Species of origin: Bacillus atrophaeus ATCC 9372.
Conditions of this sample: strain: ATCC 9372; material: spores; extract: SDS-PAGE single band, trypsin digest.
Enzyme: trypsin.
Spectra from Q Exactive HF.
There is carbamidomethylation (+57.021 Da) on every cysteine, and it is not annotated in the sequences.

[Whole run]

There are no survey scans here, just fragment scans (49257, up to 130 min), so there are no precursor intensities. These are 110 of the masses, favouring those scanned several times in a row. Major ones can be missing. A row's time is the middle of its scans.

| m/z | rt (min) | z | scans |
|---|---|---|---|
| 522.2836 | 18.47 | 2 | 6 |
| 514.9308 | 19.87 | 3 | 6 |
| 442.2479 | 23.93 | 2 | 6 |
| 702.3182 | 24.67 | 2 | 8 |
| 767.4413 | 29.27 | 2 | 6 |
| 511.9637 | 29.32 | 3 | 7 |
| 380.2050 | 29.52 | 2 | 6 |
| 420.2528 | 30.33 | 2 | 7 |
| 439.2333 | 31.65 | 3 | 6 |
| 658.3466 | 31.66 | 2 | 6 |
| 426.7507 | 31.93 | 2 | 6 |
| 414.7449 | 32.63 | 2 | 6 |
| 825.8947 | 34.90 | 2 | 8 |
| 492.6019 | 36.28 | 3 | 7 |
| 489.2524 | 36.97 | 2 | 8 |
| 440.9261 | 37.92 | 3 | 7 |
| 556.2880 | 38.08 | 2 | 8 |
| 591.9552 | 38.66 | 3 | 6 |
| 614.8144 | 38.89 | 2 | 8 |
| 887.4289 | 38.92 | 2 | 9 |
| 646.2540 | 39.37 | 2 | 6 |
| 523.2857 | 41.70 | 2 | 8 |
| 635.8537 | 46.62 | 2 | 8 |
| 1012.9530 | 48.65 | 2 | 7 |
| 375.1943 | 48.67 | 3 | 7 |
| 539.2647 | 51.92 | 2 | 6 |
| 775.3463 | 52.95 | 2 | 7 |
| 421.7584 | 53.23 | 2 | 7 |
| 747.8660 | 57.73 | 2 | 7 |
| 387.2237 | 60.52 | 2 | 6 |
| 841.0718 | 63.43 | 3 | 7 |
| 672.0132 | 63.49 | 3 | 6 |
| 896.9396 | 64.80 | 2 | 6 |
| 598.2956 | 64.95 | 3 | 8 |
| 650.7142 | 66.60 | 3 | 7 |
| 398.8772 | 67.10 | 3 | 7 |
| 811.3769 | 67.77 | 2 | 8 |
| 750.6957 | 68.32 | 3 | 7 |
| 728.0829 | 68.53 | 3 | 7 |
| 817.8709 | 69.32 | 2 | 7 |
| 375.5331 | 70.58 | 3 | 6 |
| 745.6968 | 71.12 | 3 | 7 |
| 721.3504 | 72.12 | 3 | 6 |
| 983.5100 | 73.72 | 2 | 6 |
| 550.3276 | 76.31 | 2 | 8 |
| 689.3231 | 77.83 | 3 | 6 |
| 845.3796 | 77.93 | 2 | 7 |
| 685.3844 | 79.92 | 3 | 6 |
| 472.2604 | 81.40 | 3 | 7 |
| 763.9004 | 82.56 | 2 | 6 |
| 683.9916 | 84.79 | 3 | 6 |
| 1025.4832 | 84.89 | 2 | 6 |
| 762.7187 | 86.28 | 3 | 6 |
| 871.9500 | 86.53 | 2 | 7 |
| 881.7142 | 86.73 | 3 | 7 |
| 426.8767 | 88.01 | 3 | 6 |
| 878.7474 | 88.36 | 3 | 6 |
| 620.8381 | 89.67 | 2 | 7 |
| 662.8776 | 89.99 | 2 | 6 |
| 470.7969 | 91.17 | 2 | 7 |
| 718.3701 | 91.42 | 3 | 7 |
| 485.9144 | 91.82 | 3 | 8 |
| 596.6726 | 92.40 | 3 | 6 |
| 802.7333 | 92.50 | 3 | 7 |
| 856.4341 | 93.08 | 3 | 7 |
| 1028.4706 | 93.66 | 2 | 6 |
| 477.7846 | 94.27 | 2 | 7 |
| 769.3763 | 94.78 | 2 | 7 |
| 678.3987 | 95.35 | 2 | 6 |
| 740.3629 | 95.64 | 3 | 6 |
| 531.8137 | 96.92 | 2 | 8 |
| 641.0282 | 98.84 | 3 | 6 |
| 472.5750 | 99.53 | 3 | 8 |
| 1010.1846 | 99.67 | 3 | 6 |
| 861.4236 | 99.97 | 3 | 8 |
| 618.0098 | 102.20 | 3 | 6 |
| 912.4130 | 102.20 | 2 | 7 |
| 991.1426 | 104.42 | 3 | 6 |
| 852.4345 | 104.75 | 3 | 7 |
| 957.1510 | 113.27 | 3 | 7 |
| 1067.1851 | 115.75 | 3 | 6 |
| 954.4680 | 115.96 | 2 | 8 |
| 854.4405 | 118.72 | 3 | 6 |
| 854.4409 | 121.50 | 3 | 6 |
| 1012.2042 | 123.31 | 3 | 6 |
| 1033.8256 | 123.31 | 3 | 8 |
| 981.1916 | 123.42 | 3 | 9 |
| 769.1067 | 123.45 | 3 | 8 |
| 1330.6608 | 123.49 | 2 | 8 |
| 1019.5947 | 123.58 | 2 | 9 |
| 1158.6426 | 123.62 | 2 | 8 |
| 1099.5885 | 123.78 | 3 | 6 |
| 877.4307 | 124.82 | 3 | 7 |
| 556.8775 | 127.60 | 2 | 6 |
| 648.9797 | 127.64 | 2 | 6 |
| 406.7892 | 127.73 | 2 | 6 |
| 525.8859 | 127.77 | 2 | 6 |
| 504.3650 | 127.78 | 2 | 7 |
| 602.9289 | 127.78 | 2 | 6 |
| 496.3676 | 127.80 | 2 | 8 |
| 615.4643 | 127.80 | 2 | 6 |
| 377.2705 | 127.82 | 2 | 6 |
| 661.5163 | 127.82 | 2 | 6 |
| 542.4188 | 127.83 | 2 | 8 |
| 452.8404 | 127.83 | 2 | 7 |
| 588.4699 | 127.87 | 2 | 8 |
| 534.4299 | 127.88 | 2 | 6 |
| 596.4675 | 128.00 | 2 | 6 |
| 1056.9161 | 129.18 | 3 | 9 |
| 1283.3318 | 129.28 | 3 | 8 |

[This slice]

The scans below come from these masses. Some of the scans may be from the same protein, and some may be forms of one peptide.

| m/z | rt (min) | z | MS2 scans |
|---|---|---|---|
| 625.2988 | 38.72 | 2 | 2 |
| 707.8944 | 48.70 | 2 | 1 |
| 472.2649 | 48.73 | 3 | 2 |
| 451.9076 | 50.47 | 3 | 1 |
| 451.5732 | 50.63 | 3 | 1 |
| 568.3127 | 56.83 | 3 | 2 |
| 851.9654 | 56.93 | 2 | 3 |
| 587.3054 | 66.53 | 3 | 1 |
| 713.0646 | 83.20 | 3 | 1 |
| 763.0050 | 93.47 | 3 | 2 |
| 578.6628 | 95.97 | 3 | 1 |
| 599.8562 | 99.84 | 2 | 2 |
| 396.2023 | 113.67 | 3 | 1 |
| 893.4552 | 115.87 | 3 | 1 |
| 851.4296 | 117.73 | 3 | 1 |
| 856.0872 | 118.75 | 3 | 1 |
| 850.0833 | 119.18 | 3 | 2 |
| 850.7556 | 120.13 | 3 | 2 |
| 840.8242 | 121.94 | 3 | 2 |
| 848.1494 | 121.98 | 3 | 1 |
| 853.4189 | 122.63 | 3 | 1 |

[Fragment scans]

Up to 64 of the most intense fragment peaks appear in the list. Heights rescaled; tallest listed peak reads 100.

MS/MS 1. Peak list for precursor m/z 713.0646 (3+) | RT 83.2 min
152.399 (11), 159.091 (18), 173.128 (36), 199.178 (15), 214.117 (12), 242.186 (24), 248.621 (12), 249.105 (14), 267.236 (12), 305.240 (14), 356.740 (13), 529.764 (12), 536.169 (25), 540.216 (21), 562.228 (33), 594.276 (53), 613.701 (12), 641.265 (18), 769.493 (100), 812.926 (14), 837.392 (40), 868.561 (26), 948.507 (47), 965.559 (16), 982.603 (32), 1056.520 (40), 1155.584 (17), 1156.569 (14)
Interpretation: no peptide assigned

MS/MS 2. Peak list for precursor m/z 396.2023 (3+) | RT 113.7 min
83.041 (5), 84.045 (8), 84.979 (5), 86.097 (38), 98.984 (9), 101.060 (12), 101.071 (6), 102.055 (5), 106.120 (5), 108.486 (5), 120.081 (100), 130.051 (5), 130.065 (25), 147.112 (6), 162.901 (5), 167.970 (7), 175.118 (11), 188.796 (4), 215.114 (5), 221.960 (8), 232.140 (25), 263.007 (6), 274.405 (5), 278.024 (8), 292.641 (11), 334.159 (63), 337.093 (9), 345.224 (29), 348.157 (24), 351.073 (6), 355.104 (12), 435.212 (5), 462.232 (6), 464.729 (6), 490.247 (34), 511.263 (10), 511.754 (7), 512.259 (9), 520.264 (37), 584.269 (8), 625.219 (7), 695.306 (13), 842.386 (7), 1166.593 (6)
Interpretation: FGLIPEFIGR + a calcium ion in place of two protons (+37.947 Da) (site open) - fairly confident, 90%
Interpreted peaks:
175.118 y1
232.140 y2
345.224 y3
435.212 y7(2+)
520.264 y9(2+)
695.306 b6
215.114 y2-NH3
511.263 y9-H2O(2+)
511.754 y9-NH3(2+)
86.097 immonium L/I
120.081 immonium F
512.259 y9-NH3(2+) M+1

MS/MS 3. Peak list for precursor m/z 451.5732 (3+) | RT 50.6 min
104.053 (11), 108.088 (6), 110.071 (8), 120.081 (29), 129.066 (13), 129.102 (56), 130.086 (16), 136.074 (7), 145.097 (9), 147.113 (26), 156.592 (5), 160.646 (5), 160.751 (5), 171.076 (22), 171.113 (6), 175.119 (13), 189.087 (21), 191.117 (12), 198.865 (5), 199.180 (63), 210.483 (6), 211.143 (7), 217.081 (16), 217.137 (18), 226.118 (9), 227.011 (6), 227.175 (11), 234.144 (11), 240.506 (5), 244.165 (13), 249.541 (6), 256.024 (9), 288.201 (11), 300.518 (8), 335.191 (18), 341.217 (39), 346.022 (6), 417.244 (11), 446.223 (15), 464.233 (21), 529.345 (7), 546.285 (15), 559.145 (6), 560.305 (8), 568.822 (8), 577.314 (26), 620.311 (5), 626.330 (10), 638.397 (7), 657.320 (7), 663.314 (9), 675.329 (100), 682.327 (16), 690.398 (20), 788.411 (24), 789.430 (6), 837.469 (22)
Interpretation: TDGNKFLIETSK - confident, 99%
Interpreted peaks:
147.113 y1
234.144 y2
335.191 y3
464.233 y4
577.314 y5
690.398 y6
837.469 y7
568.822 y10(2+)
626.330 y11(2+)
217.081 b2
663.314 b6
129.102 y1-H2O
130.086 y1-NH3
446.223 y4-H2O
560.305 y10-NH3(2+)
189.087 a2
120.081 immonium F

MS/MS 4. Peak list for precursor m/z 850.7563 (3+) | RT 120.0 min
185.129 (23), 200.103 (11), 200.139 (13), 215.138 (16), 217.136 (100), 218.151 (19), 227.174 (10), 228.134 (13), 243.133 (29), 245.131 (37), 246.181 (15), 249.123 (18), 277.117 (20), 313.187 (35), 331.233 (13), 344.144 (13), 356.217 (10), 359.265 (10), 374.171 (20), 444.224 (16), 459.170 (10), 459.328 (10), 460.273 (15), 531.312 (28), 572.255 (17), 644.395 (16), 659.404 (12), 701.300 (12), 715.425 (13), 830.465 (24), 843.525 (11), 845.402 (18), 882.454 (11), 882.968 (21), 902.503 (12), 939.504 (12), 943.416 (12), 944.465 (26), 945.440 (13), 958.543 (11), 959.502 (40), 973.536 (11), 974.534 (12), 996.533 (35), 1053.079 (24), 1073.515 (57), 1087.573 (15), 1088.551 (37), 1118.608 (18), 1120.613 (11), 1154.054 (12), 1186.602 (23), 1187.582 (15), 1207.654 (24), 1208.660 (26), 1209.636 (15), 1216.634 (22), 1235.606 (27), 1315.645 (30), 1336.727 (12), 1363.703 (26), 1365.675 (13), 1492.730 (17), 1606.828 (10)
Interpretation: KMLELDDVELEFEEDALAEIAK - fairly confident, 90%
Interpreted peaks:
218.151 y2
331.233 y3
460.273 y4
531.312 y5
644.395 y6
715.425 y7
830.465 y8
959.502 y9
1088.551 y10
1235.606 y11
845.402 b7
944.465 b8
1073.515 b9
1186.602 b10
1315.645 b11
200.139 y2-H2O
344.144 int LDD
356.217 int LEL
374.171 int MLE
459.170 int DDVE

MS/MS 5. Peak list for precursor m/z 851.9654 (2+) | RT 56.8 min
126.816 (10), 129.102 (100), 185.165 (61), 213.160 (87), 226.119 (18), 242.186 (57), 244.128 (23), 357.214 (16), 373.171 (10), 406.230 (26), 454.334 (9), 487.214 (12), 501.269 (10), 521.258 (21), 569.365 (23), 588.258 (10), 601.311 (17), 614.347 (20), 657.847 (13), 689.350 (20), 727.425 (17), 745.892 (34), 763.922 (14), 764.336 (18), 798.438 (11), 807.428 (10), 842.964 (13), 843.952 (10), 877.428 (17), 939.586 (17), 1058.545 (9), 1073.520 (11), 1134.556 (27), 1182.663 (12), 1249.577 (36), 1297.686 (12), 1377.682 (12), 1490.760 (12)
Interpretation: LVLKDGTVINEDKTSA - confident, 99%
Interpreted peaks:
406.230 y4
521.258 y5
764.336 y7
877.428 y8
1134.556 y11
1249.577 y12
1377.682 y13
689.350 y13(2+)
1490.760 y14
745.892 y14(2+)
213.160 b2
454.334 b4
569.365 b5
727.425 b7
939.586 b9
1182.663 b11
1297.686 b12
763.922 b14(2+)
807.428 b15(2+)
798.438 b15-H2O(2+)
185.165 a2
842.964 parent-H2O(2+)
242.186 int LK
244.128 int KD
357.214 int LKD
373.171 int EDK
487.214 int NEDK

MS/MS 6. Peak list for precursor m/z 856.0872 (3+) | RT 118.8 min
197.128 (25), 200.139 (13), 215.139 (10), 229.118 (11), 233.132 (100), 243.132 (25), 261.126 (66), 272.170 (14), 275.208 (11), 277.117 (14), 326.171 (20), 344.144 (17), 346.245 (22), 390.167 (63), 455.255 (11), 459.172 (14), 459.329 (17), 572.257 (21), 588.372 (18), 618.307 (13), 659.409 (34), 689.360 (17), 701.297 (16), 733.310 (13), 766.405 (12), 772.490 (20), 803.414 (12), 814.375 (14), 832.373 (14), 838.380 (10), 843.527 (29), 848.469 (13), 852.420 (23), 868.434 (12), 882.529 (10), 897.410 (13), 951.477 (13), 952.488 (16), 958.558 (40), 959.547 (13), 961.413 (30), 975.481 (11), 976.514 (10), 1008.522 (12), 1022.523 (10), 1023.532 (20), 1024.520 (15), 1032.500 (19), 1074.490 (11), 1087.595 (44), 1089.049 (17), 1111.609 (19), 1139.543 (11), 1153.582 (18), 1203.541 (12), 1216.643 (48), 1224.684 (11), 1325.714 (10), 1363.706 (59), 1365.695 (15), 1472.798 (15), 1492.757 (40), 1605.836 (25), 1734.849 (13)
Interpretation: M[+15.9949]LELDDVELEFEEDALAEIAKK - confident, 99%
Interpreted peaks:
275.208 y2
346.245 y3
459.329 y4
588.372 y5
659.409 y6
772.490 y7
843.527 y8
958.558 y9
1087.595 y10
1216.643 y11
1363.706 y12
1492.757 y13
1605.836 y14
803.414 y14(2+)
1734.849 y15
1032.500 y18(2+)
1089.049 y19(2+)
1153.582 y20(2+)
261.126 b2
390.167 b3
733.310 b6
832.373 b7
961.413 b8
1074.490 b9
1203.541 b10
197.128 b2-CH4SO
326.171 b3-CH4SO
814.375 b7-H2O
1139.543 b10-CH4SO
233.132 a2
200.139 int AK
215.139 int LE-CO
229.118 int LD
243.132 int LE
277.117 int EF
344.144 int LDD
459.172 int DDVE

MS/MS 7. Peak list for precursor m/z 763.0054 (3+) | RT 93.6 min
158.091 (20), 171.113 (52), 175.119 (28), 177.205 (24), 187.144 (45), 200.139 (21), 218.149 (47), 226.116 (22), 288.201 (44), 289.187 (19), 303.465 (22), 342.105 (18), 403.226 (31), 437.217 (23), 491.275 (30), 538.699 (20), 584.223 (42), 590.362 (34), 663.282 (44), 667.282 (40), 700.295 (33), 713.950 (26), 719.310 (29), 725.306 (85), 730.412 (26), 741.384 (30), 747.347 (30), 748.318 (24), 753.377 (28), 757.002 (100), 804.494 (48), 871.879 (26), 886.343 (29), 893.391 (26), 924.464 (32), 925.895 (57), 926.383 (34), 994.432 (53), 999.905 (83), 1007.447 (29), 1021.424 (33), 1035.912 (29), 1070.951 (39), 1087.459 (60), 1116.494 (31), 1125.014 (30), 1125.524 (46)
Interpretation: unidentified

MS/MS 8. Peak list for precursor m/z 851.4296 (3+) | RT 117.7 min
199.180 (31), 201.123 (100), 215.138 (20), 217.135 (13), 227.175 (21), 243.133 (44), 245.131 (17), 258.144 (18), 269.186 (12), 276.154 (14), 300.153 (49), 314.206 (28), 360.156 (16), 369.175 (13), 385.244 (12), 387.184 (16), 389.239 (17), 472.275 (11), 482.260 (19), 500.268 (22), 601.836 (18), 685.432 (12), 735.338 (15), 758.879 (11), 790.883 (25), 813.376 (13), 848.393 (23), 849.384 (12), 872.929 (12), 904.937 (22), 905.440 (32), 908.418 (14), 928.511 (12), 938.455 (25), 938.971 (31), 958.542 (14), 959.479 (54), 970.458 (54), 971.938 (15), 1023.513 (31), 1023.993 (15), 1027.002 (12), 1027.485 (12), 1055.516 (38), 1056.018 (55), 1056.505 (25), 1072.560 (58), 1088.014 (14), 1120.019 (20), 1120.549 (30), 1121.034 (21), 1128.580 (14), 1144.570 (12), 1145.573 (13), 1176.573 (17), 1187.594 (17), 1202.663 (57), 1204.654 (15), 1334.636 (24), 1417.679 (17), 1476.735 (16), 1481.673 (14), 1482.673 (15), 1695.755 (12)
Interpretation: SIIEGIMLDVM[+15.9949]FDLPSRDDIEK - confident, 99%
Interpreted peaks:
276.154 y2
389.239 y3
959.479 y8
1072.560 y9
1187.594 y10
1481.673 y12
790.883 y13(2+)
848.393 y14(2+)
904.937 y15(2+)
970.458 y16(2+)
1027.002 y17(2+)
1055.516 y18(2+)
1120.019 y19(2+)
1176.573 y20(2+)
201.123 b2
314.206 b3
500.268 b5
258.144 y2-H2O
758.879 y13-CH4SO(2+)
938.455 y16-CH4SO(2+)
1023.513 y18-CH4SO(2+)
1144.570 y20-CH4SO(2+)
482.260 b5-H2O
472.275 a5
199.180 int II-CO
215.138 int IE-CO
217.135 int IM-CO
227.175 int II
243.133 int IE
245.131 int IM
300.153 int IEG
360.156 int MLD
905.440 y15(2+) M+1
1056.018 y18(2+) M+1
1482.673 y12 M+1

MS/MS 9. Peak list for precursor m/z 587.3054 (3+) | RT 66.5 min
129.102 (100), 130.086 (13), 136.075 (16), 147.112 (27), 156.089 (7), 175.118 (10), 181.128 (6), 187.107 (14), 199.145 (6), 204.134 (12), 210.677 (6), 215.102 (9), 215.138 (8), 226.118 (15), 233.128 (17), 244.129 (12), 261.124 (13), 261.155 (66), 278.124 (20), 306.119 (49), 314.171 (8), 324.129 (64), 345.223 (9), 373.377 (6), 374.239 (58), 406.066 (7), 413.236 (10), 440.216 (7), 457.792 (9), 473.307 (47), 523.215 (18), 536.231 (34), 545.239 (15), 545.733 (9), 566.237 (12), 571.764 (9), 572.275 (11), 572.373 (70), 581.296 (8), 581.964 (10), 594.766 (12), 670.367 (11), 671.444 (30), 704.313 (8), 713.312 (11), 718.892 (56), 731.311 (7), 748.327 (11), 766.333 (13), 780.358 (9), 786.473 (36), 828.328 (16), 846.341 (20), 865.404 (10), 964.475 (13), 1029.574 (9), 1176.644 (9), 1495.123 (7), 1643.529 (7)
Interpretation: EGHPYFDKDVVVIGGK - confident, 99%
Interpreted peaks:
147.112 y1
204.134 y2
261.155 y3
374.239 y4
473.307 y5
572.373 y6
671.444 y7
786.473 y8
457.792 y9(2+)
1029.574 y10
1176.644 y11
670.367 y12(2+)
718.892 y13(2+)
324.129 b3
731.311 b6
846.341 b7
545.239 b9(2+)
594.766 b10(2+)
129.102 y1-H2O
130.086 y1-NH3
187.107 y2-NH3
244.129 y3-NH3
306.119 b3-H2O
566.237 b5-H2O
713.312 b6-H2O
828.328 b7-H2O
536.231 b9-H2O(2+)
581.296 parent-H2O(3+)
199.145 int VV
215.102 int DV
233.128 int PY-CO
261.124 int PY
314.171 int DVV
413.236 int DVVV
523.215 int PYFD
766.333 int PYFDKD
136.075 immonium Y

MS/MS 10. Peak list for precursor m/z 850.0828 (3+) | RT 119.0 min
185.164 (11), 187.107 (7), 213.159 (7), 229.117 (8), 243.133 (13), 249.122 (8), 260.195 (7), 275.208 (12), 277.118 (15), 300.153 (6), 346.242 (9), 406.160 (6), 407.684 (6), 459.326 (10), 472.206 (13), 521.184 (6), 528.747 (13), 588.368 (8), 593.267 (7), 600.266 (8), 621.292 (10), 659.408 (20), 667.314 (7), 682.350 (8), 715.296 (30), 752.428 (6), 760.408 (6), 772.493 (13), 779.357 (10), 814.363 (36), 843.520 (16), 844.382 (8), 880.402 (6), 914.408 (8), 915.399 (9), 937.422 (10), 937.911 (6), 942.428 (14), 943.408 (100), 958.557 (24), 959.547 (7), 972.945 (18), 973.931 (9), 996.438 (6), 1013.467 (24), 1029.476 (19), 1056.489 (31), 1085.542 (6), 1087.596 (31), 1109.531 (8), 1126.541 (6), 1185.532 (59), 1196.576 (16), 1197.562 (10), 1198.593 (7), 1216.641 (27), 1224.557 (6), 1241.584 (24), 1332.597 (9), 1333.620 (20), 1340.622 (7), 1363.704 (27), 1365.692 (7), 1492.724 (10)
Interpretation: M[+15.9949]LELD[-18.0106]DVELEFEEDALAEIAKK - tentative, 40%; or M[+15.9949]LE[-18.0106]LDDVELEFEEDALAEIAKK - doubtful, 30%; or M[+15.9949]LELDD[-18.0106]VELEFEEDALAEIAKK - doubtful, 15%
Positional isomers that this scan does not fully resolve.
Interpreted peaks for the first candidate:
275.208 y2
346.242 y3
459.326 y4
588.368 y5
659.408 y6
772.493 y7
843.520 y8
958.557 y9
1087.596 y10
1216.641 y11
1363.704 y12
682.350 y12(2+)
600.266 b5
715.296 b6
814.363 b7
943.408 b8
1056.489 b9
1185.532 b10
1332.597 b11
229.117 int VE
243.133 int LE
249.122 int EF-CO
277.118 int EF
300.153 int DAL
406.160 int EFE
521.184 int FEED

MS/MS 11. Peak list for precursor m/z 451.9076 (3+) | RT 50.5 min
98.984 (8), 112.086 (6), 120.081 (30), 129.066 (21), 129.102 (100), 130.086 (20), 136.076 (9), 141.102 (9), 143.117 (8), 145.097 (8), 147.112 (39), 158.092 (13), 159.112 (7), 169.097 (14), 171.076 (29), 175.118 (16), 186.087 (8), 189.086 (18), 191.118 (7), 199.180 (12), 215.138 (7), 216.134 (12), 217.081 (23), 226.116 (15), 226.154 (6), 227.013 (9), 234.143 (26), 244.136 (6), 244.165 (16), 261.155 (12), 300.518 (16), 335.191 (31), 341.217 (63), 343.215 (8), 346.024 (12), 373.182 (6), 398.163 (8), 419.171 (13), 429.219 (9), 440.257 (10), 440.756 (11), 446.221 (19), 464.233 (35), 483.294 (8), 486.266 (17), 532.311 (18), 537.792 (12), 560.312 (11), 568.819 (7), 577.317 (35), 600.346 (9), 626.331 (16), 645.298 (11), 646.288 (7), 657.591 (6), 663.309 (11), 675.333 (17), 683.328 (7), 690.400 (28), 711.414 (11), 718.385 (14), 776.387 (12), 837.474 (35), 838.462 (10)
Interpretation: TDGNKFLIETSK as its M+1 isotope - confident, 99%
Interpreted peaks:
147.112 y1
234.143 y2
335.191 y3
464.233 y4
577.317 y5
690.400 y6
837.474 y7
568.819 y10(2+)
626.331 y11(2+)
217.081 b2
663.309 b6
776.387 b7
129.102 y1-H2O
130.086 y1-NH3
216.134 y2-H2O
446.221 y4-H2O
645.298 b6-H2O
189.086 a2
120.081 immonium F

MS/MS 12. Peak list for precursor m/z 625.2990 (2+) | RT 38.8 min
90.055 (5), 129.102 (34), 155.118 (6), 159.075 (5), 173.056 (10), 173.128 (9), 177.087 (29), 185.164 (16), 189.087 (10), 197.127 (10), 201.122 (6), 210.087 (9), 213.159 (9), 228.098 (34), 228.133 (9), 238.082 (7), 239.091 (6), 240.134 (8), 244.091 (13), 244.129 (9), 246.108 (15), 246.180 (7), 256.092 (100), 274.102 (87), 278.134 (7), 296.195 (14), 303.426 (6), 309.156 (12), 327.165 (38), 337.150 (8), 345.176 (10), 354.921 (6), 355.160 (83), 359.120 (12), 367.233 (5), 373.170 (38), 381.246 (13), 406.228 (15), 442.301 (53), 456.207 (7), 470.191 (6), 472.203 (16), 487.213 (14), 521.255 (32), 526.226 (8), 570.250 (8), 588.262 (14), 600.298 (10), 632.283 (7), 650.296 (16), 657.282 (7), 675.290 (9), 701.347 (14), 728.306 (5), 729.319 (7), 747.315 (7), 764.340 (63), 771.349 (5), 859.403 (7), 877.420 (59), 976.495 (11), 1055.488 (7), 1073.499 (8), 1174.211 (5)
Compared with scan 5, the neutral mass is about 453.33 Da lighter. Recurring here: scan 5's y4, y5, y7 and y8.
Interpretation: DGTVINEDKTSA - confident, 99%
Interpreted peaks:
90.055 y1
177.087 y2
278.134 y3
406.228 y4
521.255 y5
650.296 y6
764.340 y7
877.420 y8
976.495 y9
173.056 b2
274.102 b3
373.170 b4
600.298 b6
1073.499 b10
159.075 y2-H2O
632.283 y6-H2O
747.315 y7-NH3
256.092 b3-H2O
355.160 b4-H2O
1055.488 b10-H2O
246.108 a3
345.176 a4
173.128 int TV-CO
185.164 int VI-CO
189.087 int TS
201.122 int TV
213.159 int VI
228.133 int IN
244.091 int NE
244.129 int DK
359.120 int NED
472.203 int INED
487.213 int NEDK

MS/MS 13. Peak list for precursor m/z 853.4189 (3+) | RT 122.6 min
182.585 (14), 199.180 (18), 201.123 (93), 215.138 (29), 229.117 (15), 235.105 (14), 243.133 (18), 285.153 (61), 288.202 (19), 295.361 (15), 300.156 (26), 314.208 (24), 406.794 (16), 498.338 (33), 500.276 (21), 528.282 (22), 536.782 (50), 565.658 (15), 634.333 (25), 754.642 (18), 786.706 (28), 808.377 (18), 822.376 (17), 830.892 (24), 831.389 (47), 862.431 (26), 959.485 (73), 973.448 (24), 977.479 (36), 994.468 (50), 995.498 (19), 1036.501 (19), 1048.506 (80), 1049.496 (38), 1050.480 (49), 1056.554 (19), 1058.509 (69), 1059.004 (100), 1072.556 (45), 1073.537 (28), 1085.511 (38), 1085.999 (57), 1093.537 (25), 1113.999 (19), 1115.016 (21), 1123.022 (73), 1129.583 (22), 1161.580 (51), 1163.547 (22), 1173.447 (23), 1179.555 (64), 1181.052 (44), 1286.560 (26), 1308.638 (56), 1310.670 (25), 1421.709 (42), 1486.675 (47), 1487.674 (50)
Interpretation: SIIEGIMLDVMFDLPSRDDIEK with a sodium ion in place of a proton (+21.982 Da) (unlocalised) - tentative, 40%
Interpreted peaks:
862.431 y7
959.485 y8
1072.556 y9
536.782 y9(2+)
1487.674 y12
973.448 y16(2+)
1058.509 y18(2+)
1123.022 y19(2+)
1179.555 y20(2+)
201.123 b2
314.208 b3
500.276 b5
1486.675 b13
1085.511 b19(2+)
528.282 y9-NH3(2+)
1049.496 y18-H2O(2+)
300.156 int IEG
1059.004 y18(2+) M+1

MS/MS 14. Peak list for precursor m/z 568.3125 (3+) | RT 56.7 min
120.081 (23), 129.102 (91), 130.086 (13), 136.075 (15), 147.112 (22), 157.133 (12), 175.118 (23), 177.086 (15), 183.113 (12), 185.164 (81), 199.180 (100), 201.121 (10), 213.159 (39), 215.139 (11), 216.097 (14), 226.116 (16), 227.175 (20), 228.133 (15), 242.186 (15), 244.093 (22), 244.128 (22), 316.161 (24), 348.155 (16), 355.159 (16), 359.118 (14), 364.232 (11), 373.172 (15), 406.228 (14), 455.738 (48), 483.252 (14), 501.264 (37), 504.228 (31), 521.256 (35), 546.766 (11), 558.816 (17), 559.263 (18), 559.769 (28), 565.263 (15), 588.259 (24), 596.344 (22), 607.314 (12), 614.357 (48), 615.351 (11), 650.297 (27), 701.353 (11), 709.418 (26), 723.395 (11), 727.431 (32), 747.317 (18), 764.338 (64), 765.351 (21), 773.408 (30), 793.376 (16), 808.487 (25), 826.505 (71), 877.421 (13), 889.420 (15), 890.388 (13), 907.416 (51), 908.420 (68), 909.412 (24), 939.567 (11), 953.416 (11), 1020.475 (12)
The same neutral mass as scan 5, in a different charge state and at about the same time. The peaks in common include scan 5's b2, b7, y4, y5, y7 and y8.
Interpretation: LVLKDGTVINEDKTSA - confident, 99%
Interpreted peaks:
177.086 y2
406.228 y4
521.256 y5
650.297 y6
764.338 y7
877.421 y8
213.159 b2
727.431 b7
826.505 b8
504.228 y5-NH3
747.317 y7-NH3
559.263 y11-NH3(2+)
709.418 b7-H2O
808.487 b8-H2O
185.164 a2
355.159 int EDK-H2O
359.118 int NED
373.172 int EDK

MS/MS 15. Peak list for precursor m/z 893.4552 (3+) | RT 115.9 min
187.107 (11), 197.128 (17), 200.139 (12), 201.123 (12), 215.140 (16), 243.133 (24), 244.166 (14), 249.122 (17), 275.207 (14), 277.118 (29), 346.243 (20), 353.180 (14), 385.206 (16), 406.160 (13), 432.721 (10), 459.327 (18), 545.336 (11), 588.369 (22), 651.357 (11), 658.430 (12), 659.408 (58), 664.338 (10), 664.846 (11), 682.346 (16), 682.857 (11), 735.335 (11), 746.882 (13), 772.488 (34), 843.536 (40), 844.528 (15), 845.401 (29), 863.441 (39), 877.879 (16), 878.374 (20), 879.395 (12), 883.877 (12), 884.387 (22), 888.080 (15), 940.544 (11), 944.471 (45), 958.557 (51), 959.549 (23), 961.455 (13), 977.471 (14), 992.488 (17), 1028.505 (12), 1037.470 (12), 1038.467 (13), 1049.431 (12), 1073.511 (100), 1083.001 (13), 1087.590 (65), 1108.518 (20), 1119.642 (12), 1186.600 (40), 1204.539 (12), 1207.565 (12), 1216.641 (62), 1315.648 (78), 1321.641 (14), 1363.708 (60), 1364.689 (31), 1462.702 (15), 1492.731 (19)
Against scan 4, the neutral mass is about 128.10 Da heavier. The peaks in common include that scan's b7, b8, b9, b10 and b11. Shifted by that mass: scan 4's y2 to 346.243 (y3 here), y3 to 459.327 (y4 here), y4 to 588.369 (y5 here), y5 to 659.408 (y6 here), y6 to 772.488 (y7 here).
Interpretation: KMLELDDVELEFEEDALAEIAKK - confident, 99%
Interpreted peaks:
275.207 y2
346.243 y3
459.327 y4
588.369 y5
659.408 y6
772.488 y7
843.536 y8
958.557 y9
1087.590 y10
1216.641 y11
1363.708 y12
682.346 y12(2+)
1492.731 y13
746.882 y13(2+)
845.401 b7
944.471 b8
1073.511 b9
1186.600 b10
1315.648 b11
1462.702 b12
940.544 y9-H2O
1037.470 b18-NH3(2+)
200.139 int AK
215.140 int LE-CO
243.133 int LE
249.122 int EF-CO
277.118 int EF
385.206 int ALAE
406.160 int EFE

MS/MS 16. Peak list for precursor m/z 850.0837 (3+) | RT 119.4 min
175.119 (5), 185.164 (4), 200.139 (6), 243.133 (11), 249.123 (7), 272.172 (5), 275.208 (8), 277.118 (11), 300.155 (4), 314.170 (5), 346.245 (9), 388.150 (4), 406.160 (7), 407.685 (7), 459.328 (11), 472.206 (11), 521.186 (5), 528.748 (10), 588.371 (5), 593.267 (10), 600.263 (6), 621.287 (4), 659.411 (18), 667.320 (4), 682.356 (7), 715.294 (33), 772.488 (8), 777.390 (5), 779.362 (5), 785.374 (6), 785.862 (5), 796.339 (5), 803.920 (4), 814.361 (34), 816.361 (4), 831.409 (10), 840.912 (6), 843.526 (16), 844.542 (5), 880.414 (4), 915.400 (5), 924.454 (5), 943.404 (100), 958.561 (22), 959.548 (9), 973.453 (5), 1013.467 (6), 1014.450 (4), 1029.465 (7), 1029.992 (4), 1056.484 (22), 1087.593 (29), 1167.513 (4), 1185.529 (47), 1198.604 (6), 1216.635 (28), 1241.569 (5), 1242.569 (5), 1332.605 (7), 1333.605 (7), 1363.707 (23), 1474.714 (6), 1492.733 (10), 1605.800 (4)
Interpretation: M[+15.9949]LELD[-18.0106]DVELEFEEDALAEIAKK - tentative, 40%; or M[+15.9949]LE[-18.0106]LDDVELEFEEDALAEIAKK - doubtful, 30%; or M[+15.9949]LELDD[-18.0106]VELEFEEDALAEIAKK - doubtful, 15%
Positional isomers that this scan does not fully resolve.
Interpreted peaks for the first candidate:
275.208 y2
346.245 y3
459.328 y4
588.371 y5
659.411 y6
772.488 y7
843.526 y8
958.561 y9
1087.593 y10
1216.635 y11
1363.707 y12
682.356 y12(2+)
1492.733 y13
600.263 b5
715.294 b6
814.361 b7
943.404 b8
1056.484 b9
1185.529 b10
1332.605 b11
1474.714 y13-H2O
796.339 b7-H2O
1167.513 b10-H2O
200.139 int AK
243.133 int LE
249.123 int EF-CO
277.118 int EF
300.155 int DAL
314.170 int LAE
388.150 int EFE-H2O
406.160 int EFE
521.186 int FEED
1333.605 b11 M+1

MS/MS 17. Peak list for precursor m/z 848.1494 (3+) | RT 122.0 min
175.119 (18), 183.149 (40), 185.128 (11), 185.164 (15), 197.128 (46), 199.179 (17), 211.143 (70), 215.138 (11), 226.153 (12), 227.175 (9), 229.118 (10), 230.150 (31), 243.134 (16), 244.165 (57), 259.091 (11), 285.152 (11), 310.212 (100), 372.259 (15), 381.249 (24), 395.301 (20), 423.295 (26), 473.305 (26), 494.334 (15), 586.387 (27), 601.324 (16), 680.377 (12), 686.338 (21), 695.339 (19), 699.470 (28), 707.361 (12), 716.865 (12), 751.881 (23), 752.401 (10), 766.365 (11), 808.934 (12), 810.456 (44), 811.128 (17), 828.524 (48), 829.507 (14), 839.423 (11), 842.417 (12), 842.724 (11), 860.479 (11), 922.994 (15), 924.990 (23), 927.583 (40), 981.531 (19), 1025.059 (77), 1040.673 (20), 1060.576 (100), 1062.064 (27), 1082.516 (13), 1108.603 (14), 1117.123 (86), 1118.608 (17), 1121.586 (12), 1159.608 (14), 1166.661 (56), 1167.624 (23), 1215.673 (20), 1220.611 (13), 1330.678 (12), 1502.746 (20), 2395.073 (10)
Interpretation: LPVIASLEQLDETALVEILTKPK with a sodium ion in place of a proton (+21.982 Da) (unlocalised) - fairly confident, 90%
Interpreted peaks:
244.165 y2
372.259 y3
473.305 y4
586.387 y5
699.470 y6
828.524 y7
927.583 y8
1040.673 y9
860.479 y15(2+)
924.990 y16(2+)
981.531 y17(2+)
1025.059 y18(2+)
1060.576 y19(2+)
1117.123 y20(2+)
1166.661 y21(2+)
810.456 y22(3+)
211.143 b2
310.212 b3
423.295 b4
494.334 b5
1330.678 b12
1502.746 b14
226.153 y2-H2O
1108.603 y20-NH3(2+)
183.149 a2
395.301 a4
185.128 int IA
197.128 int PV
199.179 int IL-CO
215.138 int LT
227.175 int IL
229.118 int VE
230.150 int TK
243.134 int LE
381.249 int PVIA

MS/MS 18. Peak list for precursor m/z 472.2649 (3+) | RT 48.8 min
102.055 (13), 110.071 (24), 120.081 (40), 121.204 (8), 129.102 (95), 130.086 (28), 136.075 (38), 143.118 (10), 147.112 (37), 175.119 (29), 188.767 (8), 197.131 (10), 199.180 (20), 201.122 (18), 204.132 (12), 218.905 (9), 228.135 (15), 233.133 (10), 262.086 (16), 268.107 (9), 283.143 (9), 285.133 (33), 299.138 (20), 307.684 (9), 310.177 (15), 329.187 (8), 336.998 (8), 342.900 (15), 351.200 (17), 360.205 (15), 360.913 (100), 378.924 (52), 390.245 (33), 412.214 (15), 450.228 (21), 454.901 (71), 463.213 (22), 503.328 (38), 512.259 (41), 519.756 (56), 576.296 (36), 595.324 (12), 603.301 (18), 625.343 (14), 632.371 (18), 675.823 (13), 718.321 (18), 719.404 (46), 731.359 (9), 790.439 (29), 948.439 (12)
Interpretation: FHGGLIASEISKR - confident, 99%
Interpreted peaks:
175.119 y1
390.245 y3
503.328 y4
632.371 y5
719.404 y6
360.205 y6(2+)
790.439 y7
285.133 b2
512.259 b5
625.343 b6
307.684 y5-H2O(2+)
351.200 y6-H2O(2+)
228.135 int GGL
102.055 immonium E
110.071 immonium H
120.081 immonium F

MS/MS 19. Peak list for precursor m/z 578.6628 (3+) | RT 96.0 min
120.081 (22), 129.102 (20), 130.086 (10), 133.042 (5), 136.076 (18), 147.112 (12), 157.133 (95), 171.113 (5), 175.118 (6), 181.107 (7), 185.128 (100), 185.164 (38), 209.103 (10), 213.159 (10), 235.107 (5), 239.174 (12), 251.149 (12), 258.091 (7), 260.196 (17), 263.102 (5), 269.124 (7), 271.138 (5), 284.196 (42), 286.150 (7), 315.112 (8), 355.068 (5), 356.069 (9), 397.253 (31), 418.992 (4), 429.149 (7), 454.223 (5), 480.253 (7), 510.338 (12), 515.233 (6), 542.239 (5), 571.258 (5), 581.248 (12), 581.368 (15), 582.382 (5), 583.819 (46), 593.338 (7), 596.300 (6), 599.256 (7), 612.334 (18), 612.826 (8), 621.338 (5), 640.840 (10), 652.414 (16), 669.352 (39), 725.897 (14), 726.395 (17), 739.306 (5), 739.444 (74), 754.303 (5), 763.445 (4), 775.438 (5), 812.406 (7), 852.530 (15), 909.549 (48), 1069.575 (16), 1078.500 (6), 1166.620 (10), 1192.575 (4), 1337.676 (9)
Interpretation: AIVIGGGPCGLSAAIHLK - confident, 99%
Interpreted peaks:
147.112 y1
260.196 y2
397.253 y3
510.338 y4
581.368 y5
652.414 y6
739.444 y7
852.530 y8
909.549 y9
1069.575 y10
1166.620 y11
583.819 y11(2+)
612.334 y12(2+)
640.840 y13(2+)
669.352 y14(2+)
725.897 y15(2+)
775.438 y16(2+)
185.128 b2
284.196 b3
129.102 y1-H2O
130.086 y1-NH3
157.133 a2
171.113 int IG
185.164 int IV-CO
213.159 int IV
251.149 int IH
258.091 int PC
269.124 int GGGP
315.112 int GPC
133.042 immonium C(cam)
726.395 y15(2+) M+1

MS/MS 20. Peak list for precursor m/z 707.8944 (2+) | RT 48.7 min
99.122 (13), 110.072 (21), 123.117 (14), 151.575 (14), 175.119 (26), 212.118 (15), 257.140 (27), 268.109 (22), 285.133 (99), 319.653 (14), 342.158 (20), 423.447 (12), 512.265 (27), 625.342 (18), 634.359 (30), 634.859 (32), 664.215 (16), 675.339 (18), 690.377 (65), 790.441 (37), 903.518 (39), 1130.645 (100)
The same neutral mass as scan 18, in a different charge state and at about the same time. Shared peaks include that scan's b2, b5, b6, y1 and y7.
Interpretation: FHGGLIASEISKR - confident, 99%
Interpreted peaks:
175.119 y1
790.441 y7
903.518 y8
1130.645 y11
634.359 y12(2+)
285.133 b2
342.158 b3
512.265 b5
625.342 b6
257.140 a2
110.072 immonium H
634.859 y12(2+) M+1

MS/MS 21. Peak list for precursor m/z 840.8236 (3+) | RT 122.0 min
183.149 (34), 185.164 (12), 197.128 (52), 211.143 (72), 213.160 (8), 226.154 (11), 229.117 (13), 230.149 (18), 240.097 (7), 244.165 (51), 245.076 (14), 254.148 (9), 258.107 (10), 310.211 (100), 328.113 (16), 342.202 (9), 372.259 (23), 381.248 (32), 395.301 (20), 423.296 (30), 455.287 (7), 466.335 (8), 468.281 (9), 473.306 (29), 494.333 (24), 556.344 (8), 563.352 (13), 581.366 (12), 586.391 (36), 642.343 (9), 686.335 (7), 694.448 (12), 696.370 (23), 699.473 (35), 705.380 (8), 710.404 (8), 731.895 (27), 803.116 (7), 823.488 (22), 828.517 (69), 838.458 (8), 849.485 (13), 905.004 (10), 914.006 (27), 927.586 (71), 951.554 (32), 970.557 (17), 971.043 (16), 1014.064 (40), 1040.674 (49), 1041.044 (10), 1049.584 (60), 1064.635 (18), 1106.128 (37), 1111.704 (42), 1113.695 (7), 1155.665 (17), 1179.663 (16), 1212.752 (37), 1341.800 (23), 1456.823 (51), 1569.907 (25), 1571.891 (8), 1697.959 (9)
Compared with scan 17, this peptide measures about 21.98 Da lighter. The peaks in common include that scan's y2, y3, y4, y5, y6, y7, y8 and y9. Moved by the same mass, divided by the ion's charge: that scan's y15(2+) to 849.485, y16(2+) to 914.006, y17(2+) to 970.557, y18(2+) to 1014.064, y19(2+) to 1049.584.
Interpretation: LPVIASLEQLDETALVEILTKPK - confident, 98%
Interpreted peaks:
244.165 y2
372.259 y3
473.306 y4
586.391 y5
699.473 y6
828.517 y7
927.586 y8
1040.674 y9
1111.704 y10
1212.752 y11
1341.800 y12
1456.823 y13
1569.907 y14
1697.959 y15
849.485 y15(2+)
914.006 y16(2+)
970.557 y17(2+)
1014.064 y18(2+)
1049.584 y19(2+)
1106.128 y20(2+)
1155.665 y21(2+)
211.143 b2
310.211 b3
423.296 b4
494.333 b5
581.366 b6
694.448 b7
823.488 b8
951.554 b9
1064.635 b10
1179.663 b11
226.154 y2-H2O
455.287 y8-H2O(2+)
905.004 y16-H2O(2+)
563.352 b6-H2O
183.149 a2
395.301 a4
466.335 a5
185.164 int VI-CO
197.128 int PV
213.160 int VI
229.117 int LD
230.149 int TK
240.097 int EQ-H2O
245.076 int DE
258.107 int EQ
342.202 int LVE
381.248 int PVIA
468.281 int PVIAS

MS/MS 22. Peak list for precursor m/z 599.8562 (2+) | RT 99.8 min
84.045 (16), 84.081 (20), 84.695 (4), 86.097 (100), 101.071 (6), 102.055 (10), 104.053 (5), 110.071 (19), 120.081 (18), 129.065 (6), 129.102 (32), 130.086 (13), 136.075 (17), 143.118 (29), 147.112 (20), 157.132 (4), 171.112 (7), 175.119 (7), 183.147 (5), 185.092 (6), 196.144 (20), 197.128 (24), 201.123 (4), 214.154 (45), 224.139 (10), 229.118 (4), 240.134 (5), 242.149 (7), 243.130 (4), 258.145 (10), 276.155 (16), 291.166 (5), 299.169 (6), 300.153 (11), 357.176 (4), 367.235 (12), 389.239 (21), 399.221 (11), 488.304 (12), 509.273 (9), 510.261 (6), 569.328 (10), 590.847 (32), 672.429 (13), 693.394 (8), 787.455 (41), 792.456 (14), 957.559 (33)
Interpretation: QIGIDALVIEK - confident, 99%
Interpreted peaks:
147.112 y1
276.155 y2
389.239 y3
488.304 y4
672.429 y6
787.455 y7
957.559 y9
242.149 b2
299.169 b3
129.102 y1-H2O
130.086 y1-NH3
258.145 y2-H2O
224.139 b2-H2O
509.273 b5-H2O
693.394 b7-H2O
792.456 b8-H2O
101.071 a1
214.154 a2
590.847 parent-H2O(2+)
143.118 int IG-CO
171.112 int IG
201.123 int ID-CO
229.118 int ID
300.153 int IDA
357.176 int GIDA
399.221 int IGID
84.045 immonium E-H2O
84.081 immonium K-NH3
86.097 immonium L/I
102.055 immonium E

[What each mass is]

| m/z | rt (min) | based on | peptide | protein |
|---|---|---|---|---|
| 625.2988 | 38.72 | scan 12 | DGTVINEDKTSA | clpX |
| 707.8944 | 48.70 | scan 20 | FHGGLIASEISKR | FAD-dependent disulfide oxidoreductase (A0ABN3ZC93) |
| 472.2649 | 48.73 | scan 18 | FHGGLIASEISKR | FAD-dependent disulfide oxidoreductase (A0ABN3ZC93) |
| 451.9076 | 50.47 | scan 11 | TDGNKFLIETSK as its M+1 isotope | FAD-dependent disulfide oxidoreductase (A0ABN3ZC93) |
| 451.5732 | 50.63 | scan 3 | TDGNKFLIETSK | FAD-dependent disulfide oxidoreductase (A0ABN3ZC93) |
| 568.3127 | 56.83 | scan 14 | LVLKDGTVINEDKTSA | clpX |
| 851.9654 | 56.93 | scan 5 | LVLKDGTVINEDKTSA | clpX |
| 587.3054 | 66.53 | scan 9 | EGHPYFDKDVVVIGGK | FAD-dependent disulfide oxidoreductase (A0ABN3ZC93) |
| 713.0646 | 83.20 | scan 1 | unknown | - |
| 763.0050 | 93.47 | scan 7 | unknown | - |
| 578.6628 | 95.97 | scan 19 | AIVIGGGPCGLSAAIHLK | FAD-dependent disulfide oxidoreductase (A0ABN3ZC93) |
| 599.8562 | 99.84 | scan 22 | QIGIDALVIEK | FAD-dependent disulfide oxidoreductase (A0ABN3ZC93) |
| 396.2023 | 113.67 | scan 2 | FGLIPEFIGR, carrying a calcium ion in place of two protons (+37.947 Da) at an undetermined site | clpX |
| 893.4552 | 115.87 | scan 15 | KMLELDDVELEFEEDALAEIAKK | clpX |
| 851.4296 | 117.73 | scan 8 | SIIEGIMLDVM[+15.9949]FDLPSRDDIEK | clpX |
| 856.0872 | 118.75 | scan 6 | M[+15.9949]LELDDVELEFEEDALAEIAKK | clpX |
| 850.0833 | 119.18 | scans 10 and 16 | M[+15.9949]LELD[-18.0106]DVELEFEEDALAEIAKK (site uncertain) | clpX |
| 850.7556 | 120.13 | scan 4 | KMLELDDVELEFEEDALAEIAK | clpX |
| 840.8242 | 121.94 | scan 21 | LPVIASLEQLDETALVEILTKPK | clpX |
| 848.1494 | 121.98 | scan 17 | LPVIASLEQLDETALVEILTKPK, carrying a sodium ion in place of a proton (+21.982 Da) at an undetermined site | clpX |
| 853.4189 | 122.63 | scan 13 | SIIEGIMLDVMFDLPSRDDIEK, carrying a sodium ion in place of a proton (+21.982 Da) at an undetermined site (only a guess) | clpX, if the peptide is right |

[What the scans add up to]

- Scans 2, 4, 5, 6, 8, 10, 12, 14, 15, 16, 17 and 21: 8 peptides of ATP-dependent Clp protease ATP-binding subunit ClpX (clpX, A0ABM5LZN5). These scans cover residues 292-324, 333-355, 368-389 and 405-420 of its 420 residues. Scan 13 may belong here too.
- Scans 3, 9, 11, 18, 19, 20 and 22: 5 peptides of FAD-dependent disulfide oxidoreductase (BATR1942_09355, A0ABN3ZC93). These scans cover residues 6-34, 103-114, 151-166 and 309-321 of its 324 residues.